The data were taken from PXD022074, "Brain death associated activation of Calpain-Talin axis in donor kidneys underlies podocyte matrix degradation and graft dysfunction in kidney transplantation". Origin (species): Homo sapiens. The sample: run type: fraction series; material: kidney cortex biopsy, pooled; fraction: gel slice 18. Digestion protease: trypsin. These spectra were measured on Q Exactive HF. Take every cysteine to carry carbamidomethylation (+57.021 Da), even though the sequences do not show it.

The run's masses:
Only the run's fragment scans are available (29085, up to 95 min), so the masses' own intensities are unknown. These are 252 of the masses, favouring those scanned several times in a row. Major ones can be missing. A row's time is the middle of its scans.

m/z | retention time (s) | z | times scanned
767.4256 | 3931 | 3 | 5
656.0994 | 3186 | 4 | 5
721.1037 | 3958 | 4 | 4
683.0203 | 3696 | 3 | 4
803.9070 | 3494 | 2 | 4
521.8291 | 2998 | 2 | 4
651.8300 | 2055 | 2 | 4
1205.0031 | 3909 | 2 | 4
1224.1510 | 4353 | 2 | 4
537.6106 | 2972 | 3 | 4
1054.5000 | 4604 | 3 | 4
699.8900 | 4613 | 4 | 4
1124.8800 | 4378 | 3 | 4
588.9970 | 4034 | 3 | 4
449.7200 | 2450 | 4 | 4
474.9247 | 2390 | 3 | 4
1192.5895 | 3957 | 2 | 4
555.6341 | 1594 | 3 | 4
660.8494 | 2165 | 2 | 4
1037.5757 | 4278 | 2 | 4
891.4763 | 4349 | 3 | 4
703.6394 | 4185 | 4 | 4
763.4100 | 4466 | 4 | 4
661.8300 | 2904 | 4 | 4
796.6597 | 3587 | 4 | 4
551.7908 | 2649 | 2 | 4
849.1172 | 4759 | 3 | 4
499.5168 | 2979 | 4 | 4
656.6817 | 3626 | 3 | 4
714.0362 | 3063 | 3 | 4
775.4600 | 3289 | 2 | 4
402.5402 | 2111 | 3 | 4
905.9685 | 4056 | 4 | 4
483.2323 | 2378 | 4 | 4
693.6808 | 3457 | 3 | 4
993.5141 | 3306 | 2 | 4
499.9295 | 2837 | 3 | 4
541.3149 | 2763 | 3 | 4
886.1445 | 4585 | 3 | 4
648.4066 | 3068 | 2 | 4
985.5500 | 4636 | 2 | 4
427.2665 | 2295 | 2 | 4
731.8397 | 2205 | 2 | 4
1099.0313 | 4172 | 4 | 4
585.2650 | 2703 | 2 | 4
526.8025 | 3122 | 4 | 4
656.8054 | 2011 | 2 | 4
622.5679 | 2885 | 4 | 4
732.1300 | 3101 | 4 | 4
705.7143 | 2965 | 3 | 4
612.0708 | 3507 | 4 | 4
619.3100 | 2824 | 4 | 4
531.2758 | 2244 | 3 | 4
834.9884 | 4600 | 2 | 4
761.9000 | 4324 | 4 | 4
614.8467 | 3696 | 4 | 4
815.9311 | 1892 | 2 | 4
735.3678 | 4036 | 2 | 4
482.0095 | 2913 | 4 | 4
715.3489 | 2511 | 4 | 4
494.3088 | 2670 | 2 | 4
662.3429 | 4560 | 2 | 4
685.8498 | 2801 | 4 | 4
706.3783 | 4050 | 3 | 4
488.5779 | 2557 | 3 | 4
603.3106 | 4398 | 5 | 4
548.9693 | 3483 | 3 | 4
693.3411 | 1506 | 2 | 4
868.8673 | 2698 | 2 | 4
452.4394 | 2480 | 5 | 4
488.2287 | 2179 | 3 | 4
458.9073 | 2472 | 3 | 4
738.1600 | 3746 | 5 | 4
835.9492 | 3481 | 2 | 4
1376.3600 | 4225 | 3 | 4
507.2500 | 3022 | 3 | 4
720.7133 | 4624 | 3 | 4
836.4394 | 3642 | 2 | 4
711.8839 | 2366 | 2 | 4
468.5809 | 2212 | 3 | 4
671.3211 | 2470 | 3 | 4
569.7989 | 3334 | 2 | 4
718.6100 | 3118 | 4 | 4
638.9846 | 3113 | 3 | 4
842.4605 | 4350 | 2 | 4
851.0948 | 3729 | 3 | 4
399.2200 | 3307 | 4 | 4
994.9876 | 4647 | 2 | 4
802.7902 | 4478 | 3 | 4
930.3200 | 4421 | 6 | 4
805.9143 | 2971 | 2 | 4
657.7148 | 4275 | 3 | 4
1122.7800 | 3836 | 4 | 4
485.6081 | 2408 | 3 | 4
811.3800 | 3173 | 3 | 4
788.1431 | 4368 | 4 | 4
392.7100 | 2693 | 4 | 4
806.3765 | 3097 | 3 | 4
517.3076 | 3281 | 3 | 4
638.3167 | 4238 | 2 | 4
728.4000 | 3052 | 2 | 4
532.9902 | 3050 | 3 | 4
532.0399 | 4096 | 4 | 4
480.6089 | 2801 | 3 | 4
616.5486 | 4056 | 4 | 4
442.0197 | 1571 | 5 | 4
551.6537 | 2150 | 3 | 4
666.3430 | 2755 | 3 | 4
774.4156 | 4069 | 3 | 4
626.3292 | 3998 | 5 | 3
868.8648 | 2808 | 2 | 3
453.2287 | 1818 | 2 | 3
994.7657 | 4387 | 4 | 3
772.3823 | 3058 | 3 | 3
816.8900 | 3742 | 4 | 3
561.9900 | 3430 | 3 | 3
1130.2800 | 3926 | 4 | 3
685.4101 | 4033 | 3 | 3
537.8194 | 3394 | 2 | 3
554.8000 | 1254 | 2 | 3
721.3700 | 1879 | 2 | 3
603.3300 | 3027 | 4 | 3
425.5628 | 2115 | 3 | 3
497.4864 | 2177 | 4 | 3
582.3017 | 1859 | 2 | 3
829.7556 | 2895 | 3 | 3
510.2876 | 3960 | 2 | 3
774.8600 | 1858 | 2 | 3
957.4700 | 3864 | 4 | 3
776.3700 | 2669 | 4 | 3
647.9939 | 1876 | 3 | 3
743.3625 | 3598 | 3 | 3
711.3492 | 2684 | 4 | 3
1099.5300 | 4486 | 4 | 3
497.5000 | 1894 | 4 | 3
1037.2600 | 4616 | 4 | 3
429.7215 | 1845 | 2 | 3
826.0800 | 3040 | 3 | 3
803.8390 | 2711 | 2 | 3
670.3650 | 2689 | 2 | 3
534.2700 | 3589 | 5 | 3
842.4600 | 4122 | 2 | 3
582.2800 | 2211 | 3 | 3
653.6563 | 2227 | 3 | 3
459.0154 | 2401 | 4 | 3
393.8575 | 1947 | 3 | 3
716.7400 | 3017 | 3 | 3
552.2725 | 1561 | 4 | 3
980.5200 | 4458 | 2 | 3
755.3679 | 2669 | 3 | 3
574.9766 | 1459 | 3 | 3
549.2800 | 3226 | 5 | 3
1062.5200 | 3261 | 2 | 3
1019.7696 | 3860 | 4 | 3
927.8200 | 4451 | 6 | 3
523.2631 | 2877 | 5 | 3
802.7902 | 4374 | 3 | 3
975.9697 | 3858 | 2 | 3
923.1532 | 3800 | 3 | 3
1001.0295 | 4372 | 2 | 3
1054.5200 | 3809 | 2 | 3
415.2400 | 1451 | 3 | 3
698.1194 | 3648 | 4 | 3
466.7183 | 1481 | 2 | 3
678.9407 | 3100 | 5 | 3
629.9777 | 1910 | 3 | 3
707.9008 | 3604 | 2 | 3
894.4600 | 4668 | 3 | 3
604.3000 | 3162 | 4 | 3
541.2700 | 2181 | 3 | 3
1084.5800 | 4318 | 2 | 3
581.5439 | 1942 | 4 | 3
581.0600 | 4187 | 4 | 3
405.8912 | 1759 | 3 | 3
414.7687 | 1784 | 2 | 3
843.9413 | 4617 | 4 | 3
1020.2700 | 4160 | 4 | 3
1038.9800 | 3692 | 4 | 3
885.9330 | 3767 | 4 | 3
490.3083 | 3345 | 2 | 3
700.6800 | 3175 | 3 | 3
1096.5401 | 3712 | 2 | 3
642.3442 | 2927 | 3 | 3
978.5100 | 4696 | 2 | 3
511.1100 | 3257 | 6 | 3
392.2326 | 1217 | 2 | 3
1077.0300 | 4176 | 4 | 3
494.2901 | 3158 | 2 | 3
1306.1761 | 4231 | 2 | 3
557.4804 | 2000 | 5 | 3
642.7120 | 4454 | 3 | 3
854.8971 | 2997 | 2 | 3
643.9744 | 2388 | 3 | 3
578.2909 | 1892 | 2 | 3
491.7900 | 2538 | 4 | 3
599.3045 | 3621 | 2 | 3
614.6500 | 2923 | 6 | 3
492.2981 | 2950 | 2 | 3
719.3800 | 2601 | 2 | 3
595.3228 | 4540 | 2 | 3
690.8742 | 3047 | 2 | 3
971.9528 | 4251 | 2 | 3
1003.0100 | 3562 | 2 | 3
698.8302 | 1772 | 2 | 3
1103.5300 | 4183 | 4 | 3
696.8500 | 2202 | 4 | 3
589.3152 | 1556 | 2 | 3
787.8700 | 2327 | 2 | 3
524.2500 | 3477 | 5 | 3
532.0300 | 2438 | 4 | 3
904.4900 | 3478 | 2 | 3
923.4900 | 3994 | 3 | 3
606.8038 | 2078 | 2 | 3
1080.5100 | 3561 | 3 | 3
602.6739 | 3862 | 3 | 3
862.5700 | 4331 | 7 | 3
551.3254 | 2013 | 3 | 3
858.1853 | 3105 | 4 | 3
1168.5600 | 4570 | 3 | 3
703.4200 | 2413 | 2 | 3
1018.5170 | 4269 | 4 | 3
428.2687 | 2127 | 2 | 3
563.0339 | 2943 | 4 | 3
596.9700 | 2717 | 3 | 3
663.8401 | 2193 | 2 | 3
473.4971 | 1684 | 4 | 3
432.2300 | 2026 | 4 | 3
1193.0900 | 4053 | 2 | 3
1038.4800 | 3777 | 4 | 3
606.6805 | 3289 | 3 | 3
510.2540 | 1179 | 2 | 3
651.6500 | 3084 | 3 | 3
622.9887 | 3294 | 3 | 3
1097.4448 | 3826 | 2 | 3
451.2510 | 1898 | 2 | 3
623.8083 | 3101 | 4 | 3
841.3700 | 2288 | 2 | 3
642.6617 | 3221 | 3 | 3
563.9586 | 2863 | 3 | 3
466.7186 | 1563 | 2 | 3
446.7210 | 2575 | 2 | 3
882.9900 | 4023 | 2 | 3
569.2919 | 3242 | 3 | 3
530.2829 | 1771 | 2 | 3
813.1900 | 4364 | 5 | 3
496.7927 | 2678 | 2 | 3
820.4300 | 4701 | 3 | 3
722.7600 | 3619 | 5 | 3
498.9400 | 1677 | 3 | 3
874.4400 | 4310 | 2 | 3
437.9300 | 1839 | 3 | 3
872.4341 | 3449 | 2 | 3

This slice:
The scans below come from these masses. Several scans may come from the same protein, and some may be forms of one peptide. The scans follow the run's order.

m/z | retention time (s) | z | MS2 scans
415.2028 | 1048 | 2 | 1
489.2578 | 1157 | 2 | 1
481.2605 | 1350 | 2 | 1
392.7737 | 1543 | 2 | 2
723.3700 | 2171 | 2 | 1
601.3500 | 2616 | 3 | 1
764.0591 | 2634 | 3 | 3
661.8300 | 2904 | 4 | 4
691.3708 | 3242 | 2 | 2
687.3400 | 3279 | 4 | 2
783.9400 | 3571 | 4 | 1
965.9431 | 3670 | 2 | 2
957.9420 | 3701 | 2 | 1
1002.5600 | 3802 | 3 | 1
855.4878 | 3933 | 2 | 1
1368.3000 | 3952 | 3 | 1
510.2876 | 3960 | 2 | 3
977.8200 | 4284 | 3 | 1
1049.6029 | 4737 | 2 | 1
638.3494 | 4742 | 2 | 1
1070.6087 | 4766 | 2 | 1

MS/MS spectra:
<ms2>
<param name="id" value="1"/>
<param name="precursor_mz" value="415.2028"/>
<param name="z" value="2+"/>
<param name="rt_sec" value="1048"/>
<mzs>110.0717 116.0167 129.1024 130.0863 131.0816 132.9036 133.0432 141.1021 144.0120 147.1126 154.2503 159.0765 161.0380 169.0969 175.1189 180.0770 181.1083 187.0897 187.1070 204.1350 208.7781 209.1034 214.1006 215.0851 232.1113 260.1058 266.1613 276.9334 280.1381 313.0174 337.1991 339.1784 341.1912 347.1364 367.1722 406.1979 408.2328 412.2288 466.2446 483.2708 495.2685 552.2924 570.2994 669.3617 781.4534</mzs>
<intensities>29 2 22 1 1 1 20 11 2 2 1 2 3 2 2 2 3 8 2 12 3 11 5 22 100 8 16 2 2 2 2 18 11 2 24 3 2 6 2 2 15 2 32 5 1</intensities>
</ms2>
Candidate: CVSAAHKG
Chance of being right: 99%
Alternatives: -
Assignments:
* 110.07 = imm H
* 131.08 = int. SA-CO
* 133.04 = a1
* 159.08 = int. SA
* 181.11 = int. AH-CO
* 187.11 = y2-NH3
* 204.14 = y2
* 209.10 = int. AH
* 232.11 = a2
* 260.11 = b2
* 266.16 = int. HK
* 280.14 = int. AAH
* 337.20 = int. AHK
* 341.19 = y3
* 347.14 = b3
* 367.17 = int. SAAH
* 406.20 = parent-H2O²⁺
* 408.23 = int. AAHK
* 412.23 = y4
* 466.24 = y5-NH3
* 483.27 = y5
* 552.29 = y6-H2O
* 570.30 = y6
* 669.36 = y7

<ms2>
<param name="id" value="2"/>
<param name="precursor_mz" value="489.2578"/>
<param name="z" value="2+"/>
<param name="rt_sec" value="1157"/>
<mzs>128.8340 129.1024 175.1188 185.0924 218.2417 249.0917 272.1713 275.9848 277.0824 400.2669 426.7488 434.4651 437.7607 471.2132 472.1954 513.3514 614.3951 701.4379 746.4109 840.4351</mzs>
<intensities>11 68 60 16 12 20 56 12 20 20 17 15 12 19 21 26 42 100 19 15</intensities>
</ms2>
Candidate: M(ox)ESTIKPR
Chance of being right: 99%
Alternatives: -
Assignments:
* 175.12 = y1
* 249.09 = a2
* 272.17 = y2
* 277.08 = b2
* 400.27 = y3
* 513.35 = y4
* 614.40 = y5
* 701.44 = y6

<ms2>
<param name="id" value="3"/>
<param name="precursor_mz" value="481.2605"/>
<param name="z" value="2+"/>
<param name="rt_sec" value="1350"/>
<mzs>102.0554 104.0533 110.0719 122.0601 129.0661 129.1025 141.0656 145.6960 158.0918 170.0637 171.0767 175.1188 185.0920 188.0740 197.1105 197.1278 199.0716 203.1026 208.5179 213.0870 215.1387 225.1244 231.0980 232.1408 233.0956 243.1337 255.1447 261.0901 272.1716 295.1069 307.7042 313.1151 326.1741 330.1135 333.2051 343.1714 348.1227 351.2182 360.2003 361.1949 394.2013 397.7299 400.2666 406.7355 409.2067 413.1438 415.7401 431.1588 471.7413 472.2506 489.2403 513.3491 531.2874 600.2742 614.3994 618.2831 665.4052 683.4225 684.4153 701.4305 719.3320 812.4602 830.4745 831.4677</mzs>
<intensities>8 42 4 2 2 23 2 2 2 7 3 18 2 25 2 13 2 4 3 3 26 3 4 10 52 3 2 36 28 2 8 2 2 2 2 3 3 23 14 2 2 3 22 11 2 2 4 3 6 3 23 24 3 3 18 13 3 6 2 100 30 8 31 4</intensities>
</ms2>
Against scan 2, the neutral mass is about 15.99 Da lighter. Recurring here: scan 2's y1, y2, y3, y4, y5 and y6. Shifted by that mass: scan 2's b2 to 261.09.
Candidate: MESTIKPR
Chance of being right: 99%
Alternatives: -
Assignments:
* 102.06 = imm E
* 104.05 = imm M
* 158.09 = y1-NH3
* 175.12 = y1
* 197.13 = int. TI-H2O
* 215.14 = int. TI
* 233.10 = a2
* 255.14 = y2-NH3
* 261.09 = b2
* 272.17 = y2
* 307.70 = y5²⁺
* 330.11 = b3-H2O
* 348.12 = b3
* 351.22 = y6²⁺
* 394.20 = b7²⁺
* 400.27 = y3
* 406.74 = y7-H2O²⁺
* 415.74 = y7²⁺
* 431.16 = b4-H2O
* 472.25 = parent-H2O²⁺
* 513.35 = y4
* 614.40 = y5
* 683.42 = y6-H2O
* 701.43 = y6
* 812.46 = y7-H2O
* 830.47 = y7
Likely interfering peptide: ELTEEQGR, 2+, precursor 481.23. Ions: y2 232.14, b2 243.13, y3 360.20, y4 489.24, y5 618.28, y6 719.33

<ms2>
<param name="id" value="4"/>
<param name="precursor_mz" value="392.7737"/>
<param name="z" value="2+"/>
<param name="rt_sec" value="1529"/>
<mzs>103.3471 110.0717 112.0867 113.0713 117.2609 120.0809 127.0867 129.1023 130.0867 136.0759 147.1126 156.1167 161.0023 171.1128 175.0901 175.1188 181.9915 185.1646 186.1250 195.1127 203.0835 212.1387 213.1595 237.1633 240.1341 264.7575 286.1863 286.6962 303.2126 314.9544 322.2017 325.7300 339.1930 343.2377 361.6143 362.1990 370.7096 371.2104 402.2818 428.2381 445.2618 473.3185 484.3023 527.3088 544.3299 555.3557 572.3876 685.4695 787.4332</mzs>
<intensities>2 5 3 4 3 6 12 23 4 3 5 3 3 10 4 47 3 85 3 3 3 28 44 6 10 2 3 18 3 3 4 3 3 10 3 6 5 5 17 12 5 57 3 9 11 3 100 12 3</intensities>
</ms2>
Candidate: VLVAVKR
Chance of being right: 99%
Alternatives: -
Assignments:
* 112.09 = imm R-NH3
* 171.11 = int. VA
* 175.12 = y1
* 185.16 = a2
* 213.16 = b2
* 237.16 = y4²⁺
* 286.19 = y2-NH3
* 286.70 = y5²⁺
* 303.21 = y2
* 343.24 = y6²⁺
* 402.28 = y3
* 473.32 = y4
* 555.36 = y5-NH3
* 572.39 = y5
* 685.47 = y6

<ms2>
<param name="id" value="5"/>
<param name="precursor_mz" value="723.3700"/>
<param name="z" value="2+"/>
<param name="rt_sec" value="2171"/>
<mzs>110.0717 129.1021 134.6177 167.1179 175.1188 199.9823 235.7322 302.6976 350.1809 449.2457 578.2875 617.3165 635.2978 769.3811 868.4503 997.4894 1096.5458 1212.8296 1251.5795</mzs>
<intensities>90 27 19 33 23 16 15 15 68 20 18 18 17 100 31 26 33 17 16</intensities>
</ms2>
Candidate: (ac)-GIHVEVPPAEAER
Chance of being right: 85%
Alternatives: -
Assignments:
* 110.07 = imm H
* 175.12 = y1
* 350.18 = b3
* 449.25 = b4
* 578.29 = b5
* 617.32 = y11²⁺
* 769.38 = y7
* 868.45 = y8
* 997.49 = y9
* 1096.55 = y10

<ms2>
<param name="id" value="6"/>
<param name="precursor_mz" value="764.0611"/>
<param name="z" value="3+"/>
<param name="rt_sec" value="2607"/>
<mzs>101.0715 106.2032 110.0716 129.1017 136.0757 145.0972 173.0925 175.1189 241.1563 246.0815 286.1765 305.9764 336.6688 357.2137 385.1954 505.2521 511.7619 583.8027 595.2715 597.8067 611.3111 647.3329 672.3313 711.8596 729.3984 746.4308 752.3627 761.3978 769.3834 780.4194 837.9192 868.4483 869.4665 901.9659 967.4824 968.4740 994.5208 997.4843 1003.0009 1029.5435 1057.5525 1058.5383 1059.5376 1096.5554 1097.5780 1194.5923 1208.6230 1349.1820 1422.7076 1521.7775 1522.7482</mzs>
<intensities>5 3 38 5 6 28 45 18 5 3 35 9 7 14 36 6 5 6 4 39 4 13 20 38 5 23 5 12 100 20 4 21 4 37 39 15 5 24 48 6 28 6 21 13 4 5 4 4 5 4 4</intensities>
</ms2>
Compared with scan 5, this peptide measures about 844.44 Da heavier. Shared peaks include scan 5's y1, y7, y8, y9 and y10. Shifted by that mass: that scan's b3 to 1194.59 (b12 here), b5 to 1422.71 (b14 here).
Candidate: TALAMGADRGIHVEVPPAEAER
Chance of being right: 99%
Alternatives: -
Assignments:
* 110.07 = imm H
* 145.10 = a2
* 173.09 = b2
* 175.12 = y1
* 286.18 = b3
* 336.67 = y6²⁺
* 357.21 = b4
* 385.20 = y7²⁺
* 595.27 = int. PPAEAE
* 597.81 = b12²⁺
* 647.33 = b13²⁺
* 672.33 = y6
* 711.86 = b14²⁺
* 752.36 = y7-NH3
* 761.40 = b15²⁺
* 769.38 = y7
* 780.42 = y14²⁺
* 837.92 = y15²⁺
* 868.45 = y8
* 901.97 = y17²⁺
* 967.48 = y18²⁺
* 997.48 = y9
* 1003.00 = y19²⁺
* 1029.54 = a11
* 1057.55 = b11
* 1058.54 = b21²⁺
* 1059.54 = y20²⁺
* 1096.56 = y10
* 1194.59 = b12
* 1422.71 = b14
* 1521.78 = b15

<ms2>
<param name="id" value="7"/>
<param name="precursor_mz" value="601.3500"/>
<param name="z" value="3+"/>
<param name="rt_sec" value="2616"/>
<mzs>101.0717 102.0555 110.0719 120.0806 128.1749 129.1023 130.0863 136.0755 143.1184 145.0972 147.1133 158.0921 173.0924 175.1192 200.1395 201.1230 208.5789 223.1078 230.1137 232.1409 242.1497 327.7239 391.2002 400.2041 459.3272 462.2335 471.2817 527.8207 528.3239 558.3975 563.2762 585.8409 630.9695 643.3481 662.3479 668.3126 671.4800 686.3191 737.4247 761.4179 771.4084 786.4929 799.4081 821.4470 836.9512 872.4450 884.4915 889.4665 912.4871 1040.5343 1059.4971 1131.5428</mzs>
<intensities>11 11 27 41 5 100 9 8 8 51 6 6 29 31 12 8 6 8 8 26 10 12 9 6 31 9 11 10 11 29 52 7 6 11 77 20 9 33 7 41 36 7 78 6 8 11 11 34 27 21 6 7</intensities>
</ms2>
Candidate: TAGVKVETTEDLVAKLK
Chance of being right: 99%
Alternatives: -
Assignments:
* 102.06 = imm E
* 129.10 = y1-H2O
* 130.09 = y1-NH3
* 145.10 = a2
* 147.11 = y1
* 173.09 = b2
* 230.11 = b3
* 459.33 = y4
* 558.40 = y5
* 671.48 = y6
* 737.42 = y13²⁺
* 786.49 = y7
* 1131.54 = b11
Likely interfering peptide: NRPSSGSLIQVVTTEGR, 3+, precursor 600.99. Ions: y1 175.12, y2 232.14, y4 462.23, y5 563.28, y6 662.35, b7 686.32, y7 761.42, b8 799.41, y8 889.47, b9 912.49

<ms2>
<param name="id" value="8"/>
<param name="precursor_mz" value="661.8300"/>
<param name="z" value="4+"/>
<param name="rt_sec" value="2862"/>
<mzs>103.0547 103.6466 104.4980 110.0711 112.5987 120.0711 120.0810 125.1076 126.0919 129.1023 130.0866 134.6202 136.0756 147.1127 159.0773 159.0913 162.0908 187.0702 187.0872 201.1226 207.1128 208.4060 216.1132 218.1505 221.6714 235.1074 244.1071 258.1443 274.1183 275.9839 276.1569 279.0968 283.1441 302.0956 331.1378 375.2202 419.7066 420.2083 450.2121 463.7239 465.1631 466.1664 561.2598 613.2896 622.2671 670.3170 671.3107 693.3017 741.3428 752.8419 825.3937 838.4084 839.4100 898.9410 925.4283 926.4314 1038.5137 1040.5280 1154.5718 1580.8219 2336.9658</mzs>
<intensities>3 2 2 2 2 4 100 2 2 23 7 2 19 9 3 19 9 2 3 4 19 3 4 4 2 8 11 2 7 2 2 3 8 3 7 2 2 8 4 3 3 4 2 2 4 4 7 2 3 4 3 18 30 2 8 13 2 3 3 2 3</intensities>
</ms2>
Candidate: SFDNIRNWIRNIEEHASADVEK at M+1
Chance of being right: 65%
Alternatives: SFDN(deam)IRNWIRNIEEHASADVEK (15%)
Deamidation and a 13C precursor both add about 1 Da.
Assignments, taking the likeliest candidate:
* 110.07 = imm H
* 120.08 = imm F
* 129.10 = y1-H2O
* 130.09 = y1-NH3
* 147.11 = y1
* 159.08 = int. AS
* 159.09 = imm W
* 187.07 = int. AD
* 207.11 = a2
* 235.11 = b2
* 258.14 = y2-H2O
* 276.16 = y2
* 375.22 = y3
* 419.71 = y8-H2O²⁺
* 420.21 = y8-H2O²⁺+i
* 671.31 = y12²⁺
* 838.41 = y8-H2O
* 839.41 = y8-H2O+i
* 898.94 = y15²⁺

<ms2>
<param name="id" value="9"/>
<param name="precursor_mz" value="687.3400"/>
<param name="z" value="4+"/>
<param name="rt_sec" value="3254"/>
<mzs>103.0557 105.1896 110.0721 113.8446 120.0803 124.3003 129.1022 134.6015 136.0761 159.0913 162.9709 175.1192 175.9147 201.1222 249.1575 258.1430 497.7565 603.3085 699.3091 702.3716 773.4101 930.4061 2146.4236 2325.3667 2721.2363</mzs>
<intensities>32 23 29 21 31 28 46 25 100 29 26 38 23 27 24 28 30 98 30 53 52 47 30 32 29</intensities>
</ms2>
Candidate: TGVVTDGVKHSMNPFCEIAVEEAVR at M+1
Chance of being right: 85%
Alternatives: -
Assignments:
* 110.07 = imm H
* 120.08 = imm F
* 175.12 = y1
* 201.12 = int. VT
* 258.14 = b3
* 497.76 = b10²⁺
* 603.31 = y5
* 702.37 = y6
* 773.41 = y7
* 930.41 = b17²⁺

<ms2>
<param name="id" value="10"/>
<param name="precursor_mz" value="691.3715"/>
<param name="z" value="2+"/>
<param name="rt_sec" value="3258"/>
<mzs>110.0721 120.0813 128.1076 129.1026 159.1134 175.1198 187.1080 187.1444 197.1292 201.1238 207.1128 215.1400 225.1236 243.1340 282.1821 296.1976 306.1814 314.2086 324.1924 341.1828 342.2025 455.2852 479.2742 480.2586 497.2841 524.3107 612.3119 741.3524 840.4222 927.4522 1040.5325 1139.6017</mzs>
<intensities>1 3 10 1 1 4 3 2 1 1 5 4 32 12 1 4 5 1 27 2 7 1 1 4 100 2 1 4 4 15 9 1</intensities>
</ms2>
Candidate: (ac)-LSVISVEDPPQR
Chance of being right: 85%
Alternatives: -
Assignments:
* 128.11 = a1
* 159.11 = int. SV-CO
* 175.12 = y1
* 187.11 = int. SV
* 201.12 = int. IS
* 215.14 = a2
* 225.12 = b2-H2O
* 243.13 = b2
* 314.21 = a3
* 324.19 = b3-H2O
* 342.20 = b3
* 455.29 = b4
* 479.27 = y4-H2O
* 480.26 = y4-NH3
* 497.28 = y4
* 524.31 = b5-H2O
* 612.31 = y5
* 741.35 = y6
* 840.42 = y7
* 927.45 = y8
* 1040.53 = y9
* 1139.60 = y10

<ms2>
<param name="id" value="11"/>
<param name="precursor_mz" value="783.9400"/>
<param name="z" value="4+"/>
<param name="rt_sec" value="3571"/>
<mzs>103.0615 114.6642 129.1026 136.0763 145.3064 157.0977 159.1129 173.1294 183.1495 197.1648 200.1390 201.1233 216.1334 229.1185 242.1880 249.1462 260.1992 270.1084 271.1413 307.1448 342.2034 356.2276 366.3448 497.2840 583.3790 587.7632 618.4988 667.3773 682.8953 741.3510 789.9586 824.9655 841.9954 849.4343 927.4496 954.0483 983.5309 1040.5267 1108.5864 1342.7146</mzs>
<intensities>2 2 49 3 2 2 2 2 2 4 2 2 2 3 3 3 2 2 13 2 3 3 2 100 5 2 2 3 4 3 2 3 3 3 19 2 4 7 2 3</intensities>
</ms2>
Compared with scan 10, the neutral mass is about 1751.00 Da heavier. Shared peaks include scan 10's y4, y6, y8 and y9.
Candidate: KIEVIKPGDLGVDLTSKLSVISVEDPPQR
Chance of being right: 90%
Alternatives: -
Assignments:
* 129.10 = int. GV-CO
* 157.10 = int. GV
* 173.13 = int. LS-CO
* 201.12 = int. LS
* 216.13 = int. SK
* 229.12 = int. EV
* 242.19 = b2
* 249.15 = y4²⁺
* 270.11 = int. PGD
* 342.20 = int. IEV
* 497.28 = y4
* 583.38 = b5
* 682.90 = b13²⁺
* 741.35 = y6
* 789.96 = b15²⁺
* 824.97 = b16-NH3²⁺
* 927.45 = y8
* 954.05 = b18²⁺
* 983.53 = y18-NH3²⁺
* 1040.53 = y9

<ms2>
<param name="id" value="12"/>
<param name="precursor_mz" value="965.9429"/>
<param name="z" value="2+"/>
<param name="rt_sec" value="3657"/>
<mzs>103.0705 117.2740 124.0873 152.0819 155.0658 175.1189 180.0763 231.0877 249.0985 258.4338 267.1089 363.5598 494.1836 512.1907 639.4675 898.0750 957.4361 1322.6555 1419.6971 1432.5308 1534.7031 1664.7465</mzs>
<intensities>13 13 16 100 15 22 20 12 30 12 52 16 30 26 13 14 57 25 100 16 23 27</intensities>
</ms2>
Candidate: (ac)-HSMNPFCEIAVEEAVR
Chance of being right: 40%
Alternatives: -
Assignments:
* 152.08 = a1
* 175.12 = y1
* 180.08 = b1
* 249.10 = b2-H2O
* 267.11 = b2
* 494.18 = b4-H2O
* 512.19 = b4
* 957.44 = parent-NH3²⁺
* 1322.66 = y11
* 1419.70 = y12

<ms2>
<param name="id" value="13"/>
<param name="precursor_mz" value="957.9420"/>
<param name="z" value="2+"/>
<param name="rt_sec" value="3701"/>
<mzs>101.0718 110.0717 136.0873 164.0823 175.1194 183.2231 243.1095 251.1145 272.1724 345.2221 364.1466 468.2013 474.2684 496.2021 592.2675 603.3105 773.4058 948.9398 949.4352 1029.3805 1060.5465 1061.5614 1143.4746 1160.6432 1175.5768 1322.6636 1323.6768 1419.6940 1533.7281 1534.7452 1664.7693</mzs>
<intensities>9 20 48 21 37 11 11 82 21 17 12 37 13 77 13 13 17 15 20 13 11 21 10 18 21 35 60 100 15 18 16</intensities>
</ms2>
Candidate: (+26)-HSMNPFCEIAVEEAVR
Chance of being right: 85%
Alternatives: -
Assignments:
* 110.07 = imm H
* 136.09 = a1
* 164.08 = b1
* 175.12 = y1
* 251.11 = b2
* 345.22 = y3
* 364.15 = b3-H2O
* 468.20 = a4
* 474.27 = y4
* 496.20 = b4
* 603.31 = y5
* 773.41 = y7
* 948.94 = parent-H2O²⁺
* 949.44 = parent-NH3²⁺
* 1029.38 = b8
* 1175.58 = y10
* 1322.66 = y11
* 1419.69 = y12
* 1533.73 = y13
* 1664.77 = y14

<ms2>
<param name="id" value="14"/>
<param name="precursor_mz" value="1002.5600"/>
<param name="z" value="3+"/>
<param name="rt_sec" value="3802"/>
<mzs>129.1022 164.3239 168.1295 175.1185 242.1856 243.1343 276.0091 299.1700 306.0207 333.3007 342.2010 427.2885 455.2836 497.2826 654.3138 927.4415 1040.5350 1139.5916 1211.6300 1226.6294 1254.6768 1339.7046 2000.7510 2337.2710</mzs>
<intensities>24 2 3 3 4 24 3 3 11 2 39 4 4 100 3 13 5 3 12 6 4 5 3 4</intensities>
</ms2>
Candidate: IEVIKPGDLGVDLTSKLSVISVEDPPQR at M+1
Chance of being right: 90%
Alternatives: -
Assignments:
* 175.12 = y1
* 242.19 = int. IK
* 243.13 = b2
* 342.20 = b3
* 427.29 = a4
* 455.28 = b4
* 497.28 = y4
* 927.44 = y8
* 1040.54 = y9
* 1139.59 = y10
* 1211.63 = y23²⁺
* 1226.63 = y11
* 1254.68 = b24²⁺
* 1339.70 = y12

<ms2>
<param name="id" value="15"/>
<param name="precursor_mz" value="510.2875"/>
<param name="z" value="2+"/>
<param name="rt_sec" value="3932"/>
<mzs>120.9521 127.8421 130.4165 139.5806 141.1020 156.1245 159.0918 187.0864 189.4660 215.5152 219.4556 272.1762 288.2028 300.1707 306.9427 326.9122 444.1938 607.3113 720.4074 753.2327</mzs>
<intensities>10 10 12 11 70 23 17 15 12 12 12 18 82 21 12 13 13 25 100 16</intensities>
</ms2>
Candidate: LWLGFDLR
Chance of being right: 90%
Alternatives: -
Assignments:
* 159.09 = imm W
* 272.18 = a2
* 288.20 = y2
* 300.17 = b2
* 607.31 = y5
* 720.41 = y6

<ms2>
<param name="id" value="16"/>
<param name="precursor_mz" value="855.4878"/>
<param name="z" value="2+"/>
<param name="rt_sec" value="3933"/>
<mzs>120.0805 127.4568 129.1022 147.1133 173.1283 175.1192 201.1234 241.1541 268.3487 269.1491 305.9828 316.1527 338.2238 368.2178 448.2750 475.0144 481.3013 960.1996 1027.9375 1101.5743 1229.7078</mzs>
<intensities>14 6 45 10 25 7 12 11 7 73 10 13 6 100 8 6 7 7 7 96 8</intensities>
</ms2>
Candidate: (+26)-IEVIKPGDLGVDLTSK
Chance of being right: 40%
Alternatives: -
Assignments:
* 129.10 = y1-H2O
* 147.11 = y1
* 241.15 = a2
* 269.15 = b2
* 368.22 = b3
* 448.28 = y4
* 481.30 = b4
* 1101.57 = y11

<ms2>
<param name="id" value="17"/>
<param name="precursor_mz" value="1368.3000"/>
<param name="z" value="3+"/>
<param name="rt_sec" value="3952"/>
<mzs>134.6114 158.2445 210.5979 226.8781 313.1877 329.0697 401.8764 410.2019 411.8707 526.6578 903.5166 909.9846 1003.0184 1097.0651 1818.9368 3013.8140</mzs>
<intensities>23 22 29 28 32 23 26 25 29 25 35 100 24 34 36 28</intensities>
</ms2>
Candidate: QAIDDDCNQTGQM(ox)TAGFLDWPQGTFASQVTLEGDKLK at M+1
Chance of being right: 45%
Alternatives: QAIDDDCN(deam)QTGQM(ox)TAGFLDWPQGTFASQVTLEGDKLK (5%)
Deamidation and a 13C precursor both add about 1 Da.
Assignments, taking the likeliest candidate:
* 313.19 = b3
* 410.20 = b4-H2O
* 903.52 = y8
* 909.98 = y17²⁺
* 1003.02 = y18²⁺

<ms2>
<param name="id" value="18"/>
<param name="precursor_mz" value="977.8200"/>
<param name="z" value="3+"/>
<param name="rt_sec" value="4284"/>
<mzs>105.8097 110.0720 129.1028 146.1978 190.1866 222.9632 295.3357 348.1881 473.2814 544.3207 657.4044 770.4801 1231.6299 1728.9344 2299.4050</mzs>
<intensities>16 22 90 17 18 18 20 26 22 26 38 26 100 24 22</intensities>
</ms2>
Candidate: KKTVAGIIVEPIQSEGGDN(deam)HASDDFFR
Chance of being right: 25%
Alternatives: LLTLEQPQGDSMMTCEQAQLLANLAR (20%); KKTVAGIIVEPIQSEGGDNHASDDFFR at M+1 (10%); KKTVAGIIVEPIQ(deam)SEGGDNHASDDFFR (5%)
Assignments, taking the likeliest candidate:
* 110.07 = imm H
* 129.10 = b2²⁺

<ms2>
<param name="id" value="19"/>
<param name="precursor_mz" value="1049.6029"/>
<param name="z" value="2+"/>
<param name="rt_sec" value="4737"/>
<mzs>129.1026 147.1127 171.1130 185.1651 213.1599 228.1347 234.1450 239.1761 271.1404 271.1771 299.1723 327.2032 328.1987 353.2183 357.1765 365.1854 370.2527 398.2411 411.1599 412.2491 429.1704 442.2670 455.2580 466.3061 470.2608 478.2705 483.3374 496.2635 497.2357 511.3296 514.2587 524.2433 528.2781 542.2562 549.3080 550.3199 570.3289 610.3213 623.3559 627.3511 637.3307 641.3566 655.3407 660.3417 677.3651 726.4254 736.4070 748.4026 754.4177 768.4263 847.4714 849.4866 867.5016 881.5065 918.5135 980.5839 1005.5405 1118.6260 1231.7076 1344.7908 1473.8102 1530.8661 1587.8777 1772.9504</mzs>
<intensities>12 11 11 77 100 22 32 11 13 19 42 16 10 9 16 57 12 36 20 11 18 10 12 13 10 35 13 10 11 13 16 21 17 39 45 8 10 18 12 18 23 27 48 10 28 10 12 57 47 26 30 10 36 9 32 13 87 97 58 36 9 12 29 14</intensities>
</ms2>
Candidate: LVIGGAGGELIISAVAQAIMSK
Chance of being right: 99%
Alternatives: -
Assignments:
* 129.10 = y1-H2O
* 147.11 = y1
* 171.11 = int. IG
* 185.17 = a2
* 213.16 = b2
* 228.13 = int. IGG
* 234.15 = y2
* 271.14 = int. AQA
* 299.17 = int. VAQ
* 327.20 = int. VIGG
* 357.18 = int. GGEL
* 365.19 = y3
* 478.27 = y4
* 511.33 = b6
* 549.31 = y5
* 660.34 = y6-NH3
* 677.37 = y6
* 748.40 = y7
* 847.47 = y8
* 849.49 = b10-H2O
* 867.50 = b10
* 918.51 = y9
* 980.58 = b11
* 1005.54 = y10
* 1118.63 = y11
* 1231.71 = y12
* 1344.79 = y13
* 1530.87 = y15
* 1587.88 = y16
* 1772.95 = y19

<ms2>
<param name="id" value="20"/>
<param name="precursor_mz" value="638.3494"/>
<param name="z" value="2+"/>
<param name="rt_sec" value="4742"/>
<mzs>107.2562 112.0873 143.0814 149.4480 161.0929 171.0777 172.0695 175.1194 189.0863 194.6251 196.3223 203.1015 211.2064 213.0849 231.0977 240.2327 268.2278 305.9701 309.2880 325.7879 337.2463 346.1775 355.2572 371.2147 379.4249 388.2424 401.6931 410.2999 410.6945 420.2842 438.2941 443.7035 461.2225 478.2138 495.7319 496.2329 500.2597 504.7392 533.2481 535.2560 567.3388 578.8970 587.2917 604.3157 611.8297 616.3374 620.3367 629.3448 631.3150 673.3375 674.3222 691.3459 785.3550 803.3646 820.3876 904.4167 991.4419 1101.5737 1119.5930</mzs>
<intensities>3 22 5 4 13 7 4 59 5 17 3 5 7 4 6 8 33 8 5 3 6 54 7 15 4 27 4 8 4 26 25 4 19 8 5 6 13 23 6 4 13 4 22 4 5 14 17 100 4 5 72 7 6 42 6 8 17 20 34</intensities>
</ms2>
Candidate: (myr)-GSTESSEGRR
Chance of being right: 90%
Alternatives: -
Assignments:
* 112.09 = imm R-NH3
* 161.09 = int. ST-CO
* 171.08 = int. ST-H2O
* 175.12 = y1
* 189.09 = int. ST
* 203.10 = int. TE-CO
* 213.08 = int. TE-H2O
* 231.10 = int. TE
* 240.23 = a1
* 268.23 = b1
* 337.25 = b2-H2O
* 346.18 = y6²⁺
* 355.26 = b2
* 371.21 = y3-NH3
* 388.24 = y3
* 401.69 = y7-H2O²⁺
* 410.69 = y7²⁺
* 438.29 = b3-H2O
* 461.22 = y8²⁺
* 495.73 = y9-H2O²⁺
* 496.23 = y9-NH3²⁺
* 500.26 = y4-NH3
* 504.74 = y9²⁺
* 567.34 = b4-H2O
* 587.29 = y5-NH3
* 604.32 = y5
* 629.34 = parent-H2O²⁺
* 673.34 = y6-H2O
* 674.32 = y6-NH3
* 691.35 = y6
* 803.36 = y7-NH3
* 820.39 = y7
* 904.42 = y8-NH3
* 991.44 = y9-NH3
* 1101.57 = b9

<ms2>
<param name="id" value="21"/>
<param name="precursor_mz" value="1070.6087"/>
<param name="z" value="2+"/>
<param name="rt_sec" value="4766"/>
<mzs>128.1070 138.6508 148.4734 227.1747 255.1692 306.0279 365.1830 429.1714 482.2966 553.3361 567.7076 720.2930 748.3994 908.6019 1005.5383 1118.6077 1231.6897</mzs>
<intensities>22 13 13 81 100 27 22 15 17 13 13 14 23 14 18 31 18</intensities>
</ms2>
Candidate: (ac)-LVIGGAGGELIISAVAQAIMSK
Chance of being right: 40%
Alternatives: -
Assignments:
* 128.11 = a1
* 227.17 = a2
* 255.17 = b2
* 365.18 = y3
* 482.30 = b5
* 553.34 = b6
* 748.40 = y7
* 1005.54 = y10
* 1118.61 = y11
* 1231.69 = y12

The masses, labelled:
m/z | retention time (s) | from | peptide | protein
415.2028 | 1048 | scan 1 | CVSAAHKG | CHCHD6
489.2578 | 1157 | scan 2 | M(ox)ESTIKPR | CHCHD6
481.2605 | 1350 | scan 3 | MESTIKPR | CHCHD6
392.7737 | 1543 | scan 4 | VLVAVKR | ETFB
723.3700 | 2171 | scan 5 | (ac)-GIHVEVPPAEAER | ETFB
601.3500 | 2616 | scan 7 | TAGVKVETTEDLVAKLK | ETFB
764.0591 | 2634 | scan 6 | TALAMGADRGIHVEVPPAEAER | ETFB
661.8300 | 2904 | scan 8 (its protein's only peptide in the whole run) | SFDNIRNWIRNIEEHASADVEK at M+1 (uncertain) | RAB8A (rests on one peptide)
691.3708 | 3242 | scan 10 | (ac)-LSVISVEDPPQR | ETFB
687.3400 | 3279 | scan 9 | TGVVTDGVKHSMNPFCEIAVEEAVR at M+1 | ETFB
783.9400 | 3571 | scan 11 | KIEVIKPGDLGVDLTSKLSVISVEDPPQR | ETFB
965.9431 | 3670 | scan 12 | (ac)-HSMNPFCEIAVEEAVR (only a guess) | ETFB, if the peptide is right
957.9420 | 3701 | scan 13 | (+26)-HSMNPFCEIAVEEAVR | ETFB
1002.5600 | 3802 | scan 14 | IEVIKPGDLGVDLTSKLSVISVEDPPQR at M+1 | ETFB
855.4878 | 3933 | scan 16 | (+26)-IEVIKPGDLGVDLTSK (only a guess) | ETFB, if the peptide is right
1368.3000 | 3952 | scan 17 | QAIDDDCNQTGQM(ox)TAGFLDWPQGTFASQVTLEGDKLK at M+1 (only a guess) | ETFB, if the peptide is right
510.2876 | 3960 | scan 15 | LWLGFDLR | GGT5
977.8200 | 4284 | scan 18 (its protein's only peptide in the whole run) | KKTVAGIIVEPIQSEGGDN(deam)HASDDFFR (only a guess) | ABAT, if the peptide is right (rests on one peptide)
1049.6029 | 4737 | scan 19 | LVIGGAGGELIISAVAQAIMSK | GGT5
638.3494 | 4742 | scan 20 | (myr)-GSTESSEGRR | CHCHD6
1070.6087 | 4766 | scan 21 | (ac)-LVIGGAGGELIISAVAQAIMSK (only a guess) | GGT5, if the peptide is right

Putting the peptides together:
- Scans 1, 2, 3 and 20: 3 peptides of MICOS complex subunit MIC25 (CHCHD6, Q9BRQ6). These scans cover residues 2-11, 184-191 and 228-235 of its 235 residues.
- Scans 4, 5, 6, 7, 9, 10, 11, 13 and 14: 9 peptides of Electron transfer flavoprotein subunit beta (ETFB, P38117). These scans cover residues 6-12, 27-51, 77-98 and 205-250 of its 255 residues. Scans 12, 16 and 17 may belong here too.
- Scans 15 and 19: 2 peptides of Glutathione hydrolase 5 proenzyme (GGT5, P36269). These scans cover residues 485-514 of its 586 residues. Scan 21 may belong here too.